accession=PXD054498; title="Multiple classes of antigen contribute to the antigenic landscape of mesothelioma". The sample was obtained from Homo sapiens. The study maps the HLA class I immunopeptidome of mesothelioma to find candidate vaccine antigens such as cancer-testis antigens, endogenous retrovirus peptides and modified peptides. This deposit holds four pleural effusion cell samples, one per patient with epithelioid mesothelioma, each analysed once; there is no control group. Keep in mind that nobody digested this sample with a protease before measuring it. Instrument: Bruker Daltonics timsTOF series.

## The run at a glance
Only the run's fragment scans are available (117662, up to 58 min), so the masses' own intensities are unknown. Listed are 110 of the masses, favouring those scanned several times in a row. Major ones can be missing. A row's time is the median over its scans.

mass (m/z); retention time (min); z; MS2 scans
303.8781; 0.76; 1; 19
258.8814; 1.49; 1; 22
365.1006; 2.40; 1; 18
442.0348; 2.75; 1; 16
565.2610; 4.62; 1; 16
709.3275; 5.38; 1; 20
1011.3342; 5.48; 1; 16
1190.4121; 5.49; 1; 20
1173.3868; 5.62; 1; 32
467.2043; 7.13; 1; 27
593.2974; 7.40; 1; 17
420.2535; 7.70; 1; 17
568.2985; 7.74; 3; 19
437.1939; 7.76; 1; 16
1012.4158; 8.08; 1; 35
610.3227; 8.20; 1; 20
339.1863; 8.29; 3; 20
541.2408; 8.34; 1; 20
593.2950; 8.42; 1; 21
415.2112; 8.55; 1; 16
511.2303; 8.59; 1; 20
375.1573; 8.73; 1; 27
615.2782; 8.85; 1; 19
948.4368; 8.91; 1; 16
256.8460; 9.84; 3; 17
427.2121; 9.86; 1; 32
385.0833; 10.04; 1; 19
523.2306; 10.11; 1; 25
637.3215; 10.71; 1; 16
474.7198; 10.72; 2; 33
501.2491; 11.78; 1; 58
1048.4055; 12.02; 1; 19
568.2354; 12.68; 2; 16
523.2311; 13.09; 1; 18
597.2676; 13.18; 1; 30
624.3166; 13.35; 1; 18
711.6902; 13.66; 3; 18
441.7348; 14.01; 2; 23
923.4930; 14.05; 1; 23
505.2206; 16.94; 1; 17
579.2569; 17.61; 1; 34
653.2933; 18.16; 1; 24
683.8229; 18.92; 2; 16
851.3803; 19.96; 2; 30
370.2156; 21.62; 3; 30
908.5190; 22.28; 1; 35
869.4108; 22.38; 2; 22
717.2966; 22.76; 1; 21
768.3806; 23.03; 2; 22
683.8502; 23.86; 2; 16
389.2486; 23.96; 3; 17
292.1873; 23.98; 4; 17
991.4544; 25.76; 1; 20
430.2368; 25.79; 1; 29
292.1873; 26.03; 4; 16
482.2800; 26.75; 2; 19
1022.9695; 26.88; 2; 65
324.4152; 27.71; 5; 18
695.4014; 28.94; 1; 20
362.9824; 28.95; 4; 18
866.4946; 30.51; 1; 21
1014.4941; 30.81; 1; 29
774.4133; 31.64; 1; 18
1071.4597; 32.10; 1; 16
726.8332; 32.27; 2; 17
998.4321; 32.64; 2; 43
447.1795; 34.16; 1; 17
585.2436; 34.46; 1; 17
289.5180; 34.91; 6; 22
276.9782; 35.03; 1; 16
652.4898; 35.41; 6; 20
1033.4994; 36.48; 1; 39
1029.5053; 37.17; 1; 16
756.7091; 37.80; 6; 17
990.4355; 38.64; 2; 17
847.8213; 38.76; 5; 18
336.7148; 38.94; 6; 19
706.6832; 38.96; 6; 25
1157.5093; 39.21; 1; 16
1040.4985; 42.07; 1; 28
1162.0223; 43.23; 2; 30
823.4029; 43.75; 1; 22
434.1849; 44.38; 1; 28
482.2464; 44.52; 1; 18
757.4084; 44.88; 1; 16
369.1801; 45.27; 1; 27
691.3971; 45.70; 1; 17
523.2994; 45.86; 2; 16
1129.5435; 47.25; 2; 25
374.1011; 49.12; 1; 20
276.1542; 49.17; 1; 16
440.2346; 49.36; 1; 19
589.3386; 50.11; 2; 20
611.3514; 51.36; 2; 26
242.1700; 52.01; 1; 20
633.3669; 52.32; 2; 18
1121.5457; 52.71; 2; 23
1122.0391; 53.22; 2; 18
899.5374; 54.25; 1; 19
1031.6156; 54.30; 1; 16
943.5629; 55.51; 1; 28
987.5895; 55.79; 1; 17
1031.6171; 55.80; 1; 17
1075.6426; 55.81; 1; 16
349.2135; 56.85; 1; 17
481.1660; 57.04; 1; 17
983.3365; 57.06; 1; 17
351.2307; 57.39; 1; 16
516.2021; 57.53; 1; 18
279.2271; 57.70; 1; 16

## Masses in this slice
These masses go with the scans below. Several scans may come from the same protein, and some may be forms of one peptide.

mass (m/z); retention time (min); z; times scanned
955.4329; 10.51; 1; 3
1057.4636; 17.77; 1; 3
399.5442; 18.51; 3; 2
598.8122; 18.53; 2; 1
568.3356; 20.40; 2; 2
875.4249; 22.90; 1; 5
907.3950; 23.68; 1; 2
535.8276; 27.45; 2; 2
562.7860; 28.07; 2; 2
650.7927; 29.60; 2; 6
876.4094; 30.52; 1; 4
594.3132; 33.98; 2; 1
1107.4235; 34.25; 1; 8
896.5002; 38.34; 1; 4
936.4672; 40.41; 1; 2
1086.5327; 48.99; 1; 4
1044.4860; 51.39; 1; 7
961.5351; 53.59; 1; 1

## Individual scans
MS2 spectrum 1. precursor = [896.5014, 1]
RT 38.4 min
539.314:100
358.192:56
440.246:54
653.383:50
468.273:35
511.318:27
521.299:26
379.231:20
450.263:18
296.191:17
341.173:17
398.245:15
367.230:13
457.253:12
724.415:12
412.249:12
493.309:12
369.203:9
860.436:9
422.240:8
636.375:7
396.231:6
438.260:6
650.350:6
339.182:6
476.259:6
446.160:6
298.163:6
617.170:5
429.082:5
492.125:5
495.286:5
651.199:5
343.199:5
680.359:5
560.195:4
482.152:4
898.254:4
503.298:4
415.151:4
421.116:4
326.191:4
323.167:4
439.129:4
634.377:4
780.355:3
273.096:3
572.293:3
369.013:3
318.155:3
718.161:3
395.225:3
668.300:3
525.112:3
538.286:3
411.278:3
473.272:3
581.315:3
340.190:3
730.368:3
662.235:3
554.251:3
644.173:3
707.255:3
Matched peaks: y3 at 358.192; y4 at 457.253; y6 at 653.383; y7 at 724.415; b4 at 341.173; b5 at 440.246; b6 at 539.314; b7 at 636.375; b4-H2O at 323.167; b5-H2O at 422.240; b6-H2O at 521.299; a5 at 412.249; a6 at 511.318; internal PVV at 296.191; internal APVV at 367.230
Top hit: TAAPVVPEL
P(correct): 0.99
From: Rho-associated protein kinase 2 (ROCK2, O75116)

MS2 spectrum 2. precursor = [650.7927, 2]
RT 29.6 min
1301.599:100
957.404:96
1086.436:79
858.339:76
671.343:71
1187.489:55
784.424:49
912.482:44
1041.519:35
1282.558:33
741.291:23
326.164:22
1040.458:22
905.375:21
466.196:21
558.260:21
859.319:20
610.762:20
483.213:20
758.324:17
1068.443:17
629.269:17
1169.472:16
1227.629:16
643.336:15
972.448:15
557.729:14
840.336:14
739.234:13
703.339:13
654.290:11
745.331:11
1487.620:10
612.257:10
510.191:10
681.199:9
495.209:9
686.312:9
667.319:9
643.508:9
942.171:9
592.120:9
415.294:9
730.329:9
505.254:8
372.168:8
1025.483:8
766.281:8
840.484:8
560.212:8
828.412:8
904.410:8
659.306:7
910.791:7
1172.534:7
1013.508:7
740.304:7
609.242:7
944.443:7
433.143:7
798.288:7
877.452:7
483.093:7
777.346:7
Matched peaks: y3 at 466.196; y4 at 629.269; y5++ at 372.168; y6 at 858.339; y7 at 957.404; y8 at 1086.436; y9 at 1187.489; b5 at 558.260; b8 at 972.448; y6-H2O at 840.336; y8-H2O at 1068.443; y9-H2O at 1169.472; b3-H2O at 326.164; b6-H2O at 654.290; a8 at 944.443
Top hit: LTEVDNYHFY
P(correct): 0.99
From: Nuclear factor erythroid 2-related factor 2 (NFE2L2, Q16236)

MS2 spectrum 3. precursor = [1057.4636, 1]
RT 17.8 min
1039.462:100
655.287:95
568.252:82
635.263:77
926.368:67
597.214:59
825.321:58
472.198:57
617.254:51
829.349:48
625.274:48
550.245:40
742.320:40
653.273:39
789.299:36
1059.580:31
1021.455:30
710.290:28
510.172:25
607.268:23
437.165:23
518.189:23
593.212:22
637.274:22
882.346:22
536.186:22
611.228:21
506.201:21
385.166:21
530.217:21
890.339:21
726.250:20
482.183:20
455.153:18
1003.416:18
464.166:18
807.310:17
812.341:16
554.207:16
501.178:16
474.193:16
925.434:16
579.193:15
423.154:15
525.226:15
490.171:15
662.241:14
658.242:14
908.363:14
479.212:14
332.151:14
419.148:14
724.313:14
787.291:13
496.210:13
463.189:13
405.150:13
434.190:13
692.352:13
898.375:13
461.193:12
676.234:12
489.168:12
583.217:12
Matched peaks: y5 at 568.252; y6 at 655.287; y7 at 742.320; y8 at 829.349; b6 at 653.273; b7 at 710.290; b8 at 825.321; b9 at 926.368; y5-H2O at 550.245; y6-H2O at 637.274; y7-H2O at 724.313; b5-H2O at 472.198; b6-H2O at 635.263; b8-H2O at 807.310; b9-H2O at 908.363; a6 at 625.274; a9 at 898.375; precursor-H2O at 1039.462; internal SYGD at 423.154; internal YGDT at 437.165
Top hit: VESSSYGDTL
P(correct): 0.99
From: Nuclear factor erythroid 2-related factor 2 (NFE2L2, Q16236)

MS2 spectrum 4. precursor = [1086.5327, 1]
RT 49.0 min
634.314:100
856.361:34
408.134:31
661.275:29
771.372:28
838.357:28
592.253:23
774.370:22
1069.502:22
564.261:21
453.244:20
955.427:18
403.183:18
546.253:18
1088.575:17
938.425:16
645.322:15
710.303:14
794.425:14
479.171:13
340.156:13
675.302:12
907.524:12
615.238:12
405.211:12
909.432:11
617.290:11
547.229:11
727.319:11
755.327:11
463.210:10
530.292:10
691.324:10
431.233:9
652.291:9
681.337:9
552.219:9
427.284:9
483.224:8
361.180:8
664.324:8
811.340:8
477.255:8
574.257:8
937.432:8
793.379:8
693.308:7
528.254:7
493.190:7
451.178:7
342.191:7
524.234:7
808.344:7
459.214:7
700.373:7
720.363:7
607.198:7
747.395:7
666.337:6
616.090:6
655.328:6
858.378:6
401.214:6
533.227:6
Matched peaks: y7 at 794.425; b3 at 408.134; b4 at 479.171; b5 at 592.253; b7 at 856.361; b8 at 955.427; b7-H2O at 838.357; a4 at 451.178; a5 at 564.261; precursor-NH3 at 1069.502; internal DALY at 463.210
Top hit: YEDALYTVL
P(correct): 0.99
From: Protein unc-13 homolog D (UNC13D, Q70J99)

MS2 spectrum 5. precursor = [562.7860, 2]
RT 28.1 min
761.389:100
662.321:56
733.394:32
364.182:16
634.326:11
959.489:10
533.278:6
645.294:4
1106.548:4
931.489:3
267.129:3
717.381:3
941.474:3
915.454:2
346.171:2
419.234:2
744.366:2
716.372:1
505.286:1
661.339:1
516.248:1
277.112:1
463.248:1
Matched peaks: y2 at 267.129; y3 at 364.182; y4 at 463.248; b3 at 419.234; b4 at 533.278; b5 at 662.321; b6 at 761.389; b8 at 959.489; y3-H2O at 346.171; b4-NH3 at 516.248; b5-NH3 at 645.294; b6-NH3 at 744.366; b8-H2O at 941.474; a4 at 505.286; a5 at 634.326; a6 at 733.394; a8 at 931.489
Top hit: RVYNEVPTF
P(correct): 0.99
From: DnaJ homolog subfamily C member 13 (DNAJC13, O75165)

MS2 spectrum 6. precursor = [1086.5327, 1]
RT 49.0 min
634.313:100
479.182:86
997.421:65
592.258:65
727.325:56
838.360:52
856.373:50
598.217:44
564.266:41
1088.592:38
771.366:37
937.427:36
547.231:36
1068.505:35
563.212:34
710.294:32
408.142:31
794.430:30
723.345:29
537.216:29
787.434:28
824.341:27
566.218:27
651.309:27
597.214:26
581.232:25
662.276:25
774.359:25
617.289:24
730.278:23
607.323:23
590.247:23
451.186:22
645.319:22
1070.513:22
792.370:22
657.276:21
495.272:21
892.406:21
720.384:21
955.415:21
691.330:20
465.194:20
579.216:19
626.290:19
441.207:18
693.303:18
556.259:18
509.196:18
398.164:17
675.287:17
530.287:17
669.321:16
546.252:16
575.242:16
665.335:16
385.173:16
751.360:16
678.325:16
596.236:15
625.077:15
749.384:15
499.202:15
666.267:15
Same precursor as scan 4 and at about the same time. Recurring here: scan 4's b3, b4, b5, b7, b8 and y7.
Matched peaks: y4 at 495.272; y7 at 794.430; b3 at 408.142; b4 at 479.182; b5 at 592.258; b7 at 856.373; b8 at 955.415; b7-H2O at 838.360; b8-H2O at 937.427; a4 at 451.186; a5 at 564.266; precursor-H2O at 1068.505
Top hit: YEDALYTVL
P(correct): 0.99
From: Protein unc-13 homolog D (UNC13D, Q70J99)

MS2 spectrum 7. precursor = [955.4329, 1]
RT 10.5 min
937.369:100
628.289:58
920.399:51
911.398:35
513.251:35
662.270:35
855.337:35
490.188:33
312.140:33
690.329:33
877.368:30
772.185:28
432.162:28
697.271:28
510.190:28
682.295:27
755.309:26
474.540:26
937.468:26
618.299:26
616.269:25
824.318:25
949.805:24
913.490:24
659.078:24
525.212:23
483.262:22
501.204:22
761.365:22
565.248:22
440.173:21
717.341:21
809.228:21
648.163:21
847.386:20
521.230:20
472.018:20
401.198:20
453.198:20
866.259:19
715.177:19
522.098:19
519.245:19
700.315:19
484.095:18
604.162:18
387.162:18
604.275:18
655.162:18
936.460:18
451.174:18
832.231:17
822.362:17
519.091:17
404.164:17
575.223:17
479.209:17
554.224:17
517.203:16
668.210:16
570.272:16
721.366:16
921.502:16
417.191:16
Matched peaks: y7 at 755.309; b4 at 417.191; b7 at 717.341; y5-H2O at 521.230; y8-H2O at 824.318; b6-H2O at 628.289; b7-NH3 at 700.315
Top hit: ISESQTAGY
P(correct): 0.90
From: DnaJ homolog subfamily C member 13 (DNAJC13, O75165)

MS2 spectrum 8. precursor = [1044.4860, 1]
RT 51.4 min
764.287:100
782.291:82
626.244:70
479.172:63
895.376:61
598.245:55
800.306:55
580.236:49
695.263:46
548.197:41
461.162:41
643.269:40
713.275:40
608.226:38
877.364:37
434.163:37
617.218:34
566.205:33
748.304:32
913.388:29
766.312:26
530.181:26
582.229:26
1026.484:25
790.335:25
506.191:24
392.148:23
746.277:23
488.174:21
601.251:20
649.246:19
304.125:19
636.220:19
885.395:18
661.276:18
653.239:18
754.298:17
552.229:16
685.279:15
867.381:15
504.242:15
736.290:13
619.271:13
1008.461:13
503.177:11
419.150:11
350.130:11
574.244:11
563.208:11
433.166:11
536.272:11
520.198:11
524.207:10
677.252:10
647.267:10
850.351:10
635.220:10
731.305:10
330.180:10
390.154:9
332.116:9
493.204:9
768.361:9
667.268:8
Matched peaks: b3 at 392.148; b4 at 479.172; b5 at 626.244; b6 at 713.275; b7 at 800.306; b8 at 913.388; b4-H2O at 461.162; b5-H2O at 608.226; b6-H2O at 695.263; b7-H2O at 782.291; b8-H2O at 895.376; a5 at 598.245; a6 at 685.279; a8 at 885.395; precursor-H2O at 1026.484; internal DSF at 350.130
Top hit: FEDSFSSIL
P(correct): 0.99
From: Nuclear factor erythroid 2-related factor 2 (NFE2L2, Q16236)

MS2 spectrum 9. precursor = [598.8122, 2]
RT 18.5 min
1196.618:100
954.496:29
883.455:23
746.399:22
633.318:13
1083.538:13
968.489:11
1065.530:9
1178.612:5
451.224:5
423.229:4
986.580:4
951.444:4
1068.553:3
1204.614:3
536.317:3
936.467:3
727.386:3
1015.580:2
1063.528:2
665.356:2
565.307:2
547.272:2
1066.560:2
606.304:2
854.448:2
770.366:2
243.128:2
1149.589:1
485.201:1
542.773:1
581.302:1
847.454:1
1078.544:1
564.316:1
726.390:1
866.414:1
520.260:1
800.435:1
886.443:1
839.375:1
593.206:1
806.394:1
Matched peaks: y5 at 633.318; y6 at 746.399; y7 at 883.455; y8 at 954.496; y9 at 1083.538; b2 at 243.128; b4 at 451.224; b5 at 564.316; b6 at 665.356; b8 at 936.467; b9 at 1065.530; y7-NH3 at 866.414; a4 at 423.229; a5 at 536.317; precursor at 1196.618
Top hit: LEAHLTRDEL
P(correct): 0.99
From: Nuclear factor erythroid 2-related factor 2 (NFE2L2, Q16236)

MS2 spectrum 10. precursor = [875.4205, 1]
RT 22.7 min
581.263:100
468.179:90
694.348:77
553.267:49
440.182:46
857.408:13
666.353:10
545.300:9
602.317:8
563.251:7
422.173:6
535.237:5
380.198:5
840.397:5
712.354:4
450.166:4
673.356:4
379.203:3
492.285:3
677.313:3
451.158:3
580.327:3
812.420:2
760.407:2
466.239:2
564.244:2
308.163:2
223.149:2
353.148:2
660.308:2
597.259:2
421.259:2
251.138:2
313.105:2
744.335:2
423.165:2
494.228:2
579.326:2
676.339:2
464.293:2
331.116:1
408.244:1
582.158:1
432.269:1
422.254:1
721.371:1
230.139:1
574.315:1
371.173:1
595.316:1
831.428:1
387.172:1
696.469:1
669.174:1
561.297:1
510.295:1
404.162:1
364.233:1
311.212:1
Matched peaks: y3 at 408.244; y4 at 545.300; y5 at 602.317; y6 at 673.356; y7 at 760.407; b4 at 331.116; b5 at 468.179; b6 at 581.263; b7 at 694.348; b4-H2O at 313.105; b5-H2O at 450.166; b6-H2O at 563.251; b7-H2O at 676.339; a5 at 440.182; a6 at 553.267; a7 at 666.353; precursor-H2O at 857.408; internal GHI at 308.163; internal SAGH at 353.148; internal HIL at 364.233; internal AGHI at 379.203
Top hit: DSAGHILY
P(correct): 0.98
From: Transmembrane emp24 domain-containing protein 10 (TMED10, P49755)

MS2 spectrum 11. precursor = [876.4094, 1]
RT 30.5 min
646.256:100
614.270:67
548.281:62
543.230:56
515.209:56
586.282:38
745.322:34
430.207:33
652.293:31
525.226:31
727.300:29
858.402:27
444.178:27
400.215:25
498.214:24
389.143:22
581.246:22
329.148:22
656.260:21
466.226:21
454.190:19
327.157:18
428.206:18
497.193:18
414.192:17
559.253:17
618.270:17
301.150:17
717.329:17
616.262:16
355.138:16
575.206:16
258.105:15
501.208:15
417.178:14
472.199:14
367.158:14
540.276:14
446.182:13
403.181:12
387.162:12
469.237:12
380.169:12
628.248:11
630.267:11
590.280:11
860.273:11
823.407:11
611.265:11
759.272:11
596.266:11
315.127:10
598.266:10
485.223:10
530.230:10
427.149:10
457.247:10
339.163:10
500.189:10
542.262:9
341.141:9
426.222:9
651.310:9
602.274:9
Matched peaks: y5 at 548.281; b3 at 258.105; b4 at 329.148; b5 at 428.206; b6 at 543.230; b7 at 614.270; b8 at 745.322; b6-H2O at 525.226; b7-H2O at 596.266; b8-H2O at 727.300; a4 at 301.150; a5 at 400.215; a7 at 586.282; precursor-H2O at 858.402; internal VDAM at 417.178
Top hit: AEGAVDAML
P(correct): 0.75
Alternatives: ADQLDAML, probability 0.25
Different peptides fit this precursor.
From: ER membrane protein complex subunit 1 (EMC1, Q8N766), if the peptide is right

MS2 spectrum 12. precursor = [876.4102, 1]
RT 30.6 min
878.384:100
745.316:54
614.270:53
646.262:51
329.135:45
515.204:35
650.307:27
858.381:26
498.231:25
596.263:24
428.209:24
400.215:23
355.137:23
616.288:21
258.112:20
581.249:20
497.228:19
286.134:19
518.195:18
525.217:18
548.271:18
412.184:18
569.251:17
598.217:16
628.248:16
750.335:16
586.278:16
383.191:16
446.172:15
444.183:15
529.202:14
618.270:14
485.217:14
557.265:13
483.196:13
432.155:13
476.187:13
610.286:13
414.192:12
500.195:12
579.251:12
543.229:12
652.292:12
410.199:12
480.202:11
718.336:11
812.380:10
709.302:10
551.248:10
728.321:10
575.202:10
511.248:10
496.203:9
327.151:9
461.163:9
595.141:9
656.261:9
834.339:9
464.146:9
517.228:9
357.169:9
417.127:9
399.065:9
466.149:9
Matched peaks: y5 at 548.271; b3 at 258.112; b4 at 329.135; b5 at 428.209; b6 at 543.229; b7 at 614.270; b8 at 745.316; b5-H2O at 410.199; b6-H2O at 525.217; b7-H2O at 596.263; a5 at 400.215; a7 at 586.278; precursor-H2O at 858.381; internal AVD at 286.134; internal EGAV at 357.169
Top hit: AEGAVDAML
P(correct): 0.99
From: ER membrane protein complex subunit 1 (EMC1, Q8N766)

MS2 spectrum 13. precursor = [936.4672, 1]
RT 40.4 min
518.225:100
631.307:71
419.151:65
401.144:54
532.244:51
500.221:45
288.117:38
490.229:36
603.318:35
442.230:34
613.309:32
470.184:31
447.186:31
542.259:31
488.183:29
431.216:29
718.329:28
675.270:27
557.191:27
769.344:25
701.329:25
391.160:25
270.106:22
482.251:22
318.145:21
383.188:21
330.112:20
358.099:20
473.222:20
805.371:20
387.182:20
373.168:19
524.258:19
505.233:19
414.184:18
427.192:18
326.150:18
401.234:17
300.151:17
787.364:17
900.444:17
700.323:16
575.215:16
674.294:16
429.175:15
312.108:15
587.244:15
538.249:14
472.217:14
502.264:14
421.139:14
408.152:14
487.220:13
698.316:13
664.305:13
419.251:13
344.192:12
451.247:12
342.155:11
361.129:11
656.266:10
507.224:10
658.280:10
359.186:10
Matched peaks: y4 at 419.251; b3 at 288.117; b5 at 518.225; b6 at 631.307; b8 at 805.371; y4-H2O at 401.234; b4-H2O at 401.144; b7-H2O at 700.323; b8-H2O at 787.364; a5 at 490.229; a6 at 603.318; internal SMV at 318.145; internal MVL at 344.192; internal ESMV at 447.186
Top hit: AESMVLSSL
P(correct): 0.99
From: DnaJ homolog subfamily C member 13 (DNAJC13, O75165)

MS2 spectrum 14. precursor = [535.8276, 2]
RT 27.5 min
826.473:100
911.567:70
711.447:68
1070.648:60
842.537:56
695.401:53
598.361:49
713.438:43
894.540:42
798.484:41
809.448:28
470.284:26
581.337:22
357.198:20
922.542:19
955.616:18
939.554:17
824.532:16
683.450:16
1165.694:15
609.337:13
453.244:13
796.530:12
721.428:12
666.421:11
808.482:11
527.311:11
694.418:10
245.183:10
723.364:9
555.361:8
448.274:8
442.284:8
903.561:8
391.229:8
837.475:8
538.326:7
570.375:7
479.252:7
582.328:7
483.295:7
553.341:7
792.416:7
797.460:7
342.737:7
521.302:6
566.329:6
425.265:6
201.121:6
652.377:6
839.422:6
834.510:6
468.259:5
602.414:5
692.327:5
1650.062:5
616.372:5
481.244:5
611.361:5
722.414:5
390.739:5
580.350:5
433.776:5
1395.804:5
Matched peaks: y2 at 245.183; y7 at 842.537; y8 at 955.616; b4 at 470.284; b5 at 598.361; b6 at 711.447; b7 at 826.473; b8 at 939.554; y7-H2O at 824.532; b5-H2O at 580.350; b5-NH3 at 581.337; b6-NH3 at 694.418; b7-H2O at 808.482; b7-NH3 at 809.448; b8-NH3 at 922.542; a2 at 201.121; a6 at 683.450; a7 at 798.484; a8 at 911.567; precursor-NH3++ at 527.311; precursor at 1070.648
Top hit: DLIKQLDIL
P(correct): 0.98
From: Janus kinase and microtubule-interacting protein 2 (JAKMIP2, Q96AA8)

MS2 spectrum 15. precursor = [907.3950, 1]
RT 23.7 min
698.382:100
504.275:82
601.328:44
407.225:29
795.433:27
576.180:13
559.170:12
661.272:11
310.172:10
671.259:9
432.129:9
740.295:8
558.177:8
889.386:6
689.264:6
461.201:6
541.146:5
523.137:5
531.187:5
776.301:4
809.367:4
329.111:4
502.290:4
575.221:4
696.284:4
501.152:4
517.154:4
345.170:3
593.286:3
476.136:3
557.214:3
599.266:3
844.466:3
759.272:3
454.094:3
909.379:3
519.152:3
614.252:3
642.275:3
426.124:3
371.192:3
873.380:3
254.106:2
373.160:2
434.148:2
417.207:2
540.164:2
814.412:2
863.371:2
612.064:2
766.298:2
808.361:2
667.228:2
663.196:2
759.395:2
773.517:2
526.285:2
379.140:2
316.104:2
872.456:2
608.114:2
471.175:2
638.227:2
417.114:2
Matched peaks: b4 at 432.129; b5 at 519.152; b6 at 576.180; b7 at 689.264; b8 at 776.301; b5-H2O at 501.152; b6-H2O at 558.177; b7-H2O at 671.259; b8-NH3 at 759.272; a7 at 661.272; precursor-H2O at 889.386
Top hit: NDSDSGISL
P(correct): 0.90
From: Nuclear factor erythroid 2-related factor 2 (NFE2L2, Q16236)

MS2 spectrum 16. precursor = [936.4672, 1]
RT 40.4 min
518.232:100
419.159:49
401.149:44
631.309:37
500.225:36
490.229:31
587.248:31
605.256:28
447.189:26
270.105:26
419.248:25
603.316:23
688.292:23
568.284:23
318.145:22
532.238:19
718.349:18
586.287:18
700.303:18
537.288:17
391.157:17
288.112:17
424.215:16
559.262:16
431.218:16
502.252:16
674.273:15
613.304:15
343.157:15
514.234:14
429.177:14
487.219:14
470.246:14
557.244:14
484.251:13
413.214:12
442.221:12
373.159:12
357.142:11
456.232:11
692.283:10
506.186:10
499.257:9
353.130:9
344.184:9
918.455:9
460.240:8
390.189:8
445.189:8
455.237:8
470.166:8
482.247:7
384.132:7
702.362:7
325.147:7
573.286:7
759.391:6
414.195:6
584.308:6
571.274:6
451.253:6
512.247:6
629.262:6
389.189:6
Same precursor as scan 13 and at about the same time. Shared peaks include that scan's b3, b5, b6 and y4.
Matched peaks: y4 at 419.248; b3 at 288.112; b4 at 419.159; b5 at 518.232; b6 at 631.309; b7 at 718.349; b4-H2O at 401.149; b5-H2O at 500.225; b6-H2O at 613.304; a4 at 391.157; a5 at 490.229; a6 at 603.316; precursor-H2O at 918.455; internal SMV at 318.145; internal ESMV at 447.189
Top hit: AESMVLSSL
P(correct): 0.98
From: DnaJ homolog subfamily C member 13 (DNAJC13, O75165)

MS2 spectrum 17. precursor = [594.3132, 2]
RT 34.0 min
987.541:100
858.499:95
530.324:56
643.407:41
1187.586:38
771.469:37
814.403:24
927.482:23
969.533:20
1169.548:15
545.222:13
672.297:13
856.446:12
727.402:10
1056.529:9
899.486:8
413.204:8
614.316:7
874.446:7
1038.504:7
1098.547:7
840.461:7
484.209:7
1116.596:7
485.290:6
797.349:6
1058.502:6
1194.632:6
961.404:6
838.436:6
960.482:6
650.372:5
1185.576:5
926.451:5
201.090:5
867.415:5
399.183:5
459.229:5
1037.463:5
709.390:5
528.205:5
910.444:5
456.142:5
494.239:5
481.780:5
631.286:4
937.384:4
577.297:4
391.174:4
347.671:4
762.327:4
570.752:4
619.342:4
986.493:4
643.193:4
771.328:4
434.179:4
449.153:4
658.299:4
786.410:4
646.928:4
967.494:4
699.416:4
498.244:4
Matched peaks: y4 at 530.324; y5 at 643.407; y6 at 771.469; y7 at 858.499; y8 at 987.541; y9 at 1116.596; b2 at 201.090; b5 at 545.222; b6 at 658.299; b7 at 814.403; b8 at 927.482; b9 at 1056.529; y8-H2O at 969.533; b7-NH3++ at 399.183; b8-NH3 at 910.444; b9-H2O at 1038.504; a7 at 786.410; a8 at 899.486
Top hit: AEESQIRIEL
P(correct): 0.99
From: Rho-associated protein kinase 2 (ROCK2, O75116)

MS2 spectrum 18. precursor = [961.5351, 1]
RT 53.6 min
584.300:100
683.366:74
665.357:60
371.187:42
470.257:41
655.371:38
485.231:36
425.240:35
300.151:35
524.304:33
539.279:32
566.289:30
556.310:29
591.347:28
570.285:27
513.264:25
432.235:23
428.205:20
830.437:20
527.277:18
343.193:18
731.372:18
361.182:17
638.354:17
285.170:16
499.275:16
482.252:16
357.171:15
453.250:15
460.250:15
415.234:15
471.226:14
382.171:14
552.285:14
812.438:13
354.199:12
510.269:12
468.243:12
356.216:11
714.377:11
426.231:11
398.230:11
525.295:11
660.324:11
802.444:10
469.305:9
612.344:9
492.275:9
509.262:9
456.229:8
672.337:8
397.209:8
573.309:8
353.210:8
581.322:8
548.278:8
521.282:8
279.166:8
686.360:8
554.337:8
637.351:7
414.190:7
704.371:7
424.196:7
Matched peaks: y2 at 279.166; y5 at 492.275; y6 at 591.347; b3 at 300.151; b4 at 371.187; b5 at 470.257; b6 at 527.277; b7 at 584.300; b8 at 683.366; b9 at 830.437; b6-H2O at 509.262; b7-H2O at 566.289; b8-H2O at 665.357; b9-H2O at 812.438; a4 at 343.193; a6 at 499.275; a7 at 556.310; a8 at 655.371; a9 at 802.444; internal GGVF at 361.182
Top hit: GELAVGGVFL
P(correct): 0.99
From: DnaJ homolog subfamily C member 13 (DNAJC13, O75165)

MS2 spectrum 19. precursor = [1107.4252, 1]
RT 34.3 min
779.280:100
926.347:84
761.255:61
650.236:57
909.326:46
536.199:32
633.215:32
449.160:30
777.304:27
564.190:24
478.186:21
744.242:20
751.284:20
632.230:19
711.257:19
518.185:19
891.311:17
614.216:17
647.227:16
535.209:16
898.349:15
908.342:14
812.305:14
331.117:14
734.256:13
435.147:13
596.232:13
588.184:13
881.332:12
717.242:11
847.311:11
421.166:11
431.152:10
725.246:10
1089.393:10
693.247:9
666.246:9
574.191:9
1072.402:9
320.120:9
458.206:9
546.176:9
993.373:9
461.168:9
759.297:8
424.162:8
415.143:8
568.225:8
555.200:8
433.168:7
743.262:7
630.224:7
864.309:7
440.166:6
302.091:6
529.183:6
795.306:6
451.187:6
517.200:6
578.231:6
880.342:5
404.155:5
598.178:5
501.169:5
Matched peaks: y5 at 630.224; y6 at 777.304; y8 at 993.373; b3 at 331.117; b4 at 478.186; b5 at 535.209; b6 at 650.236; b7 at 779.280; b8 at 926.347; y4-H2O at 555.200; y6-H2O at 759.297; b4-NH3 at 461.168; b5-H2O at 517.200; b5-NH3 at 518.185; b6-H2O at 632.230; b6-NH3 at 633.215; b7-H2O at 761.255; b8-H2O at 908.342; b8-NH3 at 909.326; a7 at 751.284; a8 at 898.349; precursor-H2O at 1089.393; internal GDE at 302.091; internal DFG at 320.120; internal TDFG at 421.166; internal DFGD at 435.147; internal FGDE at 449.160
Top hit: NTDFGDEFY
P(correct): 0.99
From: Nuclear factor erythroid 2-related factor 2 (NFE2L2, Q16236)

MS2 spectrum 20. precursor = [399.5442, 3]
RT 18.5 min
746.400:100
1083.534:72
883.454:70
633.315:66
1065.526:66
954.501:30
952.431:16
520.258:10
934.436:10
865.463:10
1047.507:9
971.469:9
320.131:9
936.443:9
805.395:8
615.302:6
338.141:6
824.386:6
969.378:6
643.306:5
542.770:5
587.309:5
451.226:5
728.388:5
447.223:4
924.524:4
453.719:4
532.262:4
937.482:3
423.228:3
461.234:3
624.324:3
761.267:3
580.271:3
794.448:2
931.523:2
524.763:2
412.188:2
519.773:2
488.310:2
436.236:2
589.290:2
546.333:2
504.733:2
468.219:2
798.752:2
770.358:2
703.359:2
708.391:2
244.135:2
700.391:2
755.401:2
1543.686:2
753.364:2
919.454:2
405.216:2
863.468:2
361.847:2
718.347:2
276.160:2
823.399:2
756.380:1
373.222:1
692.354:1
The same neutral mass as scan 9, at another charge and at about the same time. Recurring here: scan 9's b4, b9, y5, y6, y7, y8 and y9.
Matched peaks: y4 at 532.262; y5 at 633.315; y6 at 746.400; y7 at 883.454; y8 at 954.501; y9 at 1083.534; y9+++ at 361.847; b4 at 451.226; b9 at 1065.526; y5-H2O at 615.302; y6-H2O at 728.388; b8-NH3 at 919.454; b9-H2O at 1047.507; a4 at 423.228; internal EAH-H2O at 320.131; internal EAH at 338.141
Top hit: LEAHLTRDEL
P(correct): 0.99
From: Nuclear factor erythroid 2-related factor 2 (NFE2L2, Q16236)

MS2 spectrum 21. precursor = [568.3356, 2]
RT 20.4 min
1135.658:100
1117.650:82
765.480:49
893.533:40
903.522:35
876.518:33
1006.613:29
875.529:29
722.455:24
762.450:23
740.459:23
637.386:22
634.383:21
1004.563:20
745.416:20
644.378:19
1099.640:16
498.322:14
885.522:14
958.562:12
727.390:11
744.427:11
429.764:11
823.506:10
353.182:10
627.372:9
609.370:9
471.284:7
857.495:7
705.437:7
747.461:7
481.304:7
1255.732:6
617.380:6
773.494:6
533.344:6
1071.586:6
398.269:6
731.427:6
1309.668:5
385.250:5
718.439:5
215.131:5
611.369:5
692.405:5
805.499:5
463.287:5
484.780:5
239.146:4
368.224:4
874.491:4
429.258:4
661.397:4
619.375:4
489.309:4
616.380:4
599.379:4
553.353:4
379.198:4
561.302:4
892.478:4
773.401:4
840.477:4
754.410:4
Matched peaks: y5 at 637.386; y6 at 765.480; y7 at 893.533; y8 at 1006.613; b5 at 627.372; b6 at 740.459; b7 at 903.522; b8 at 1004.563; y5-H2O at 619.375; y6-H2O at 747.461; y7-H2O at 875.529; y7-NH3 at 876.518; b3-H2O at 353.182; b5-H2O at 609.370; b6-H2O at 722.455; b7-H2O at 885.522; a5 at 599.379; precursor at 1135.658; internal QKK at 385.250; internal KKLY at 533.344
Top hit: EIQKKLYTL
P(correct): 0.99
From: Rho-associated protein kinase 2 (ROCK2, O75116)

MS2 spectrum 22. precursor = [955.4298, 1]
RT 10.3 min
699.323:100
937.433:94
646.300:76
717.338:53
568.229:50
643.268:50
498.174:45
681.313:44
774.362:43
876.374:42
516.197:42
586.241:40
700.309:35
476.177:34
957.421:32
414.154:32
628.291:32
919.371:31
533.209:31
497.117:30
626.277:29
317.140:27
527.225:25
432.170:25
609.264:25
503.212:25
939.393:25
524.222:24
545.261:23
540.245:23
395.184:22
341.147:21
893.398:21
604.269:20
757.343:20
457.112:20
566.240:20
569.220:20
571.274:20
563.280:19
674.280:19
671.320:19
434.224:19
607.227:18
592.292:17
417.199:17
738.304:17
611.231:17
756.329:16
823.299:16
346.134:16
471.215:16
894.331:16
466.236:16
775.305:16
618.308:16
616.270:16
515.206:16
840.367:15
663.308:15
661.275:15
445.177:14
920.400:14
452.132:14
Matched peaks: y6 at 626.277; b4 at 417.199; b5 at 545.261; b6 at 646.300; b7 at 717.338; b8 at 774.362; y6-NH3 at 609.264; y7-NH3 at 738.304; b6-H2O at 628.291; b7-H2O at 699.323; b7-NH3 at 700.309; b8-NH3 at 757.343; a6 at 618.308; precursor-H2O at 937.433; internal SQT at 317.140; internal SESQ at 432.170
Top hit: ISESQTAGY
P(correct): 0.95
From: DnaJ homolog subfamily C member 13 (DNAJC13, O75165)

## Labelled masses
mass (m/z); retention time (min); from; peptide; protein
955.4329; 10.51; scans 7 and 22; ISESQTAGY; DNAJC13
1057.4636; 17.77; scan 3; VESSSYGDTL; NFE2L2
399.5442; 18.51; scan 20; LEAHLTRDEL; NFE2L2
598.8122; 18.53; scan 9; LEAHLTRDEL; NFE2L2
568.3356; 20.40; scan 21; EIQKKLYTL; ROCK2
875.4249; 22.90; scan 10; DSAGHILY; TMED10
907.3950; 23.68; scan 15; NDSDSGISL; NFE2L2
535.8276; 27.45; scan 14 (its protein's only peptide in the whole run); DLIKQLDIL; JAKMIP2 (rests on one peptide)
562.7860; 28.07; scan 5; RVYNEVPTF; DNAJC13
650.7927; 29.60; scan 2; LTEVDNYHFY; NFE2L2
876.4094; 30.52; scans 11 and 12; AEGAVDAML; EMC1
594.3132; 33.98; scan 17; AEESQIRIEL; ROCK2
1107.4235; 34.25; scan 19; NTDFGDEFY; NFE2L2
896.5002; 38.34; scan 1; TAAPVVPEL; ROCK2
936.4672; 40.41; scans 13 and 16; AESMVLSSL; DNAJC13
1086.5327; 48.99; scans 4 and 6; YEDALYTVL; UNC13D
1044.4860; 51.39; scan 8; FEDSFSSIL; NFE2L2
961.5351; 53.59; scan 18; GELAVGGVFL; DNAJC13

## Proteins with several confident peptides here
- Scans 1, 17 and 21: 3 peptides of Rho-associated protein kinase 2 (ROCK2, O75116). These scans cover residues 367-375, 444-452 and 1096-1105 of its 1388 residues.
- Scans 2, 3, 8, 9, 15, 19 and 20: 6 peptides of Nuclear factor erythroid 2-related factor 2 (NFE2L2, Q16236). These scans cover residues 220-229, 250-258, 278-286, 340-348, 361-370 and 450-459 of its 605 residues.
- Scans 5, 7, 13, 16, 18 and 22: 4 peptides of DnaJ homolog subfamily C member 13 (DNAJC13, O75165). These scans cover residues 1694-1702, 1811-1819, 1976-1985 and 2198-2206 of its 2243 residues.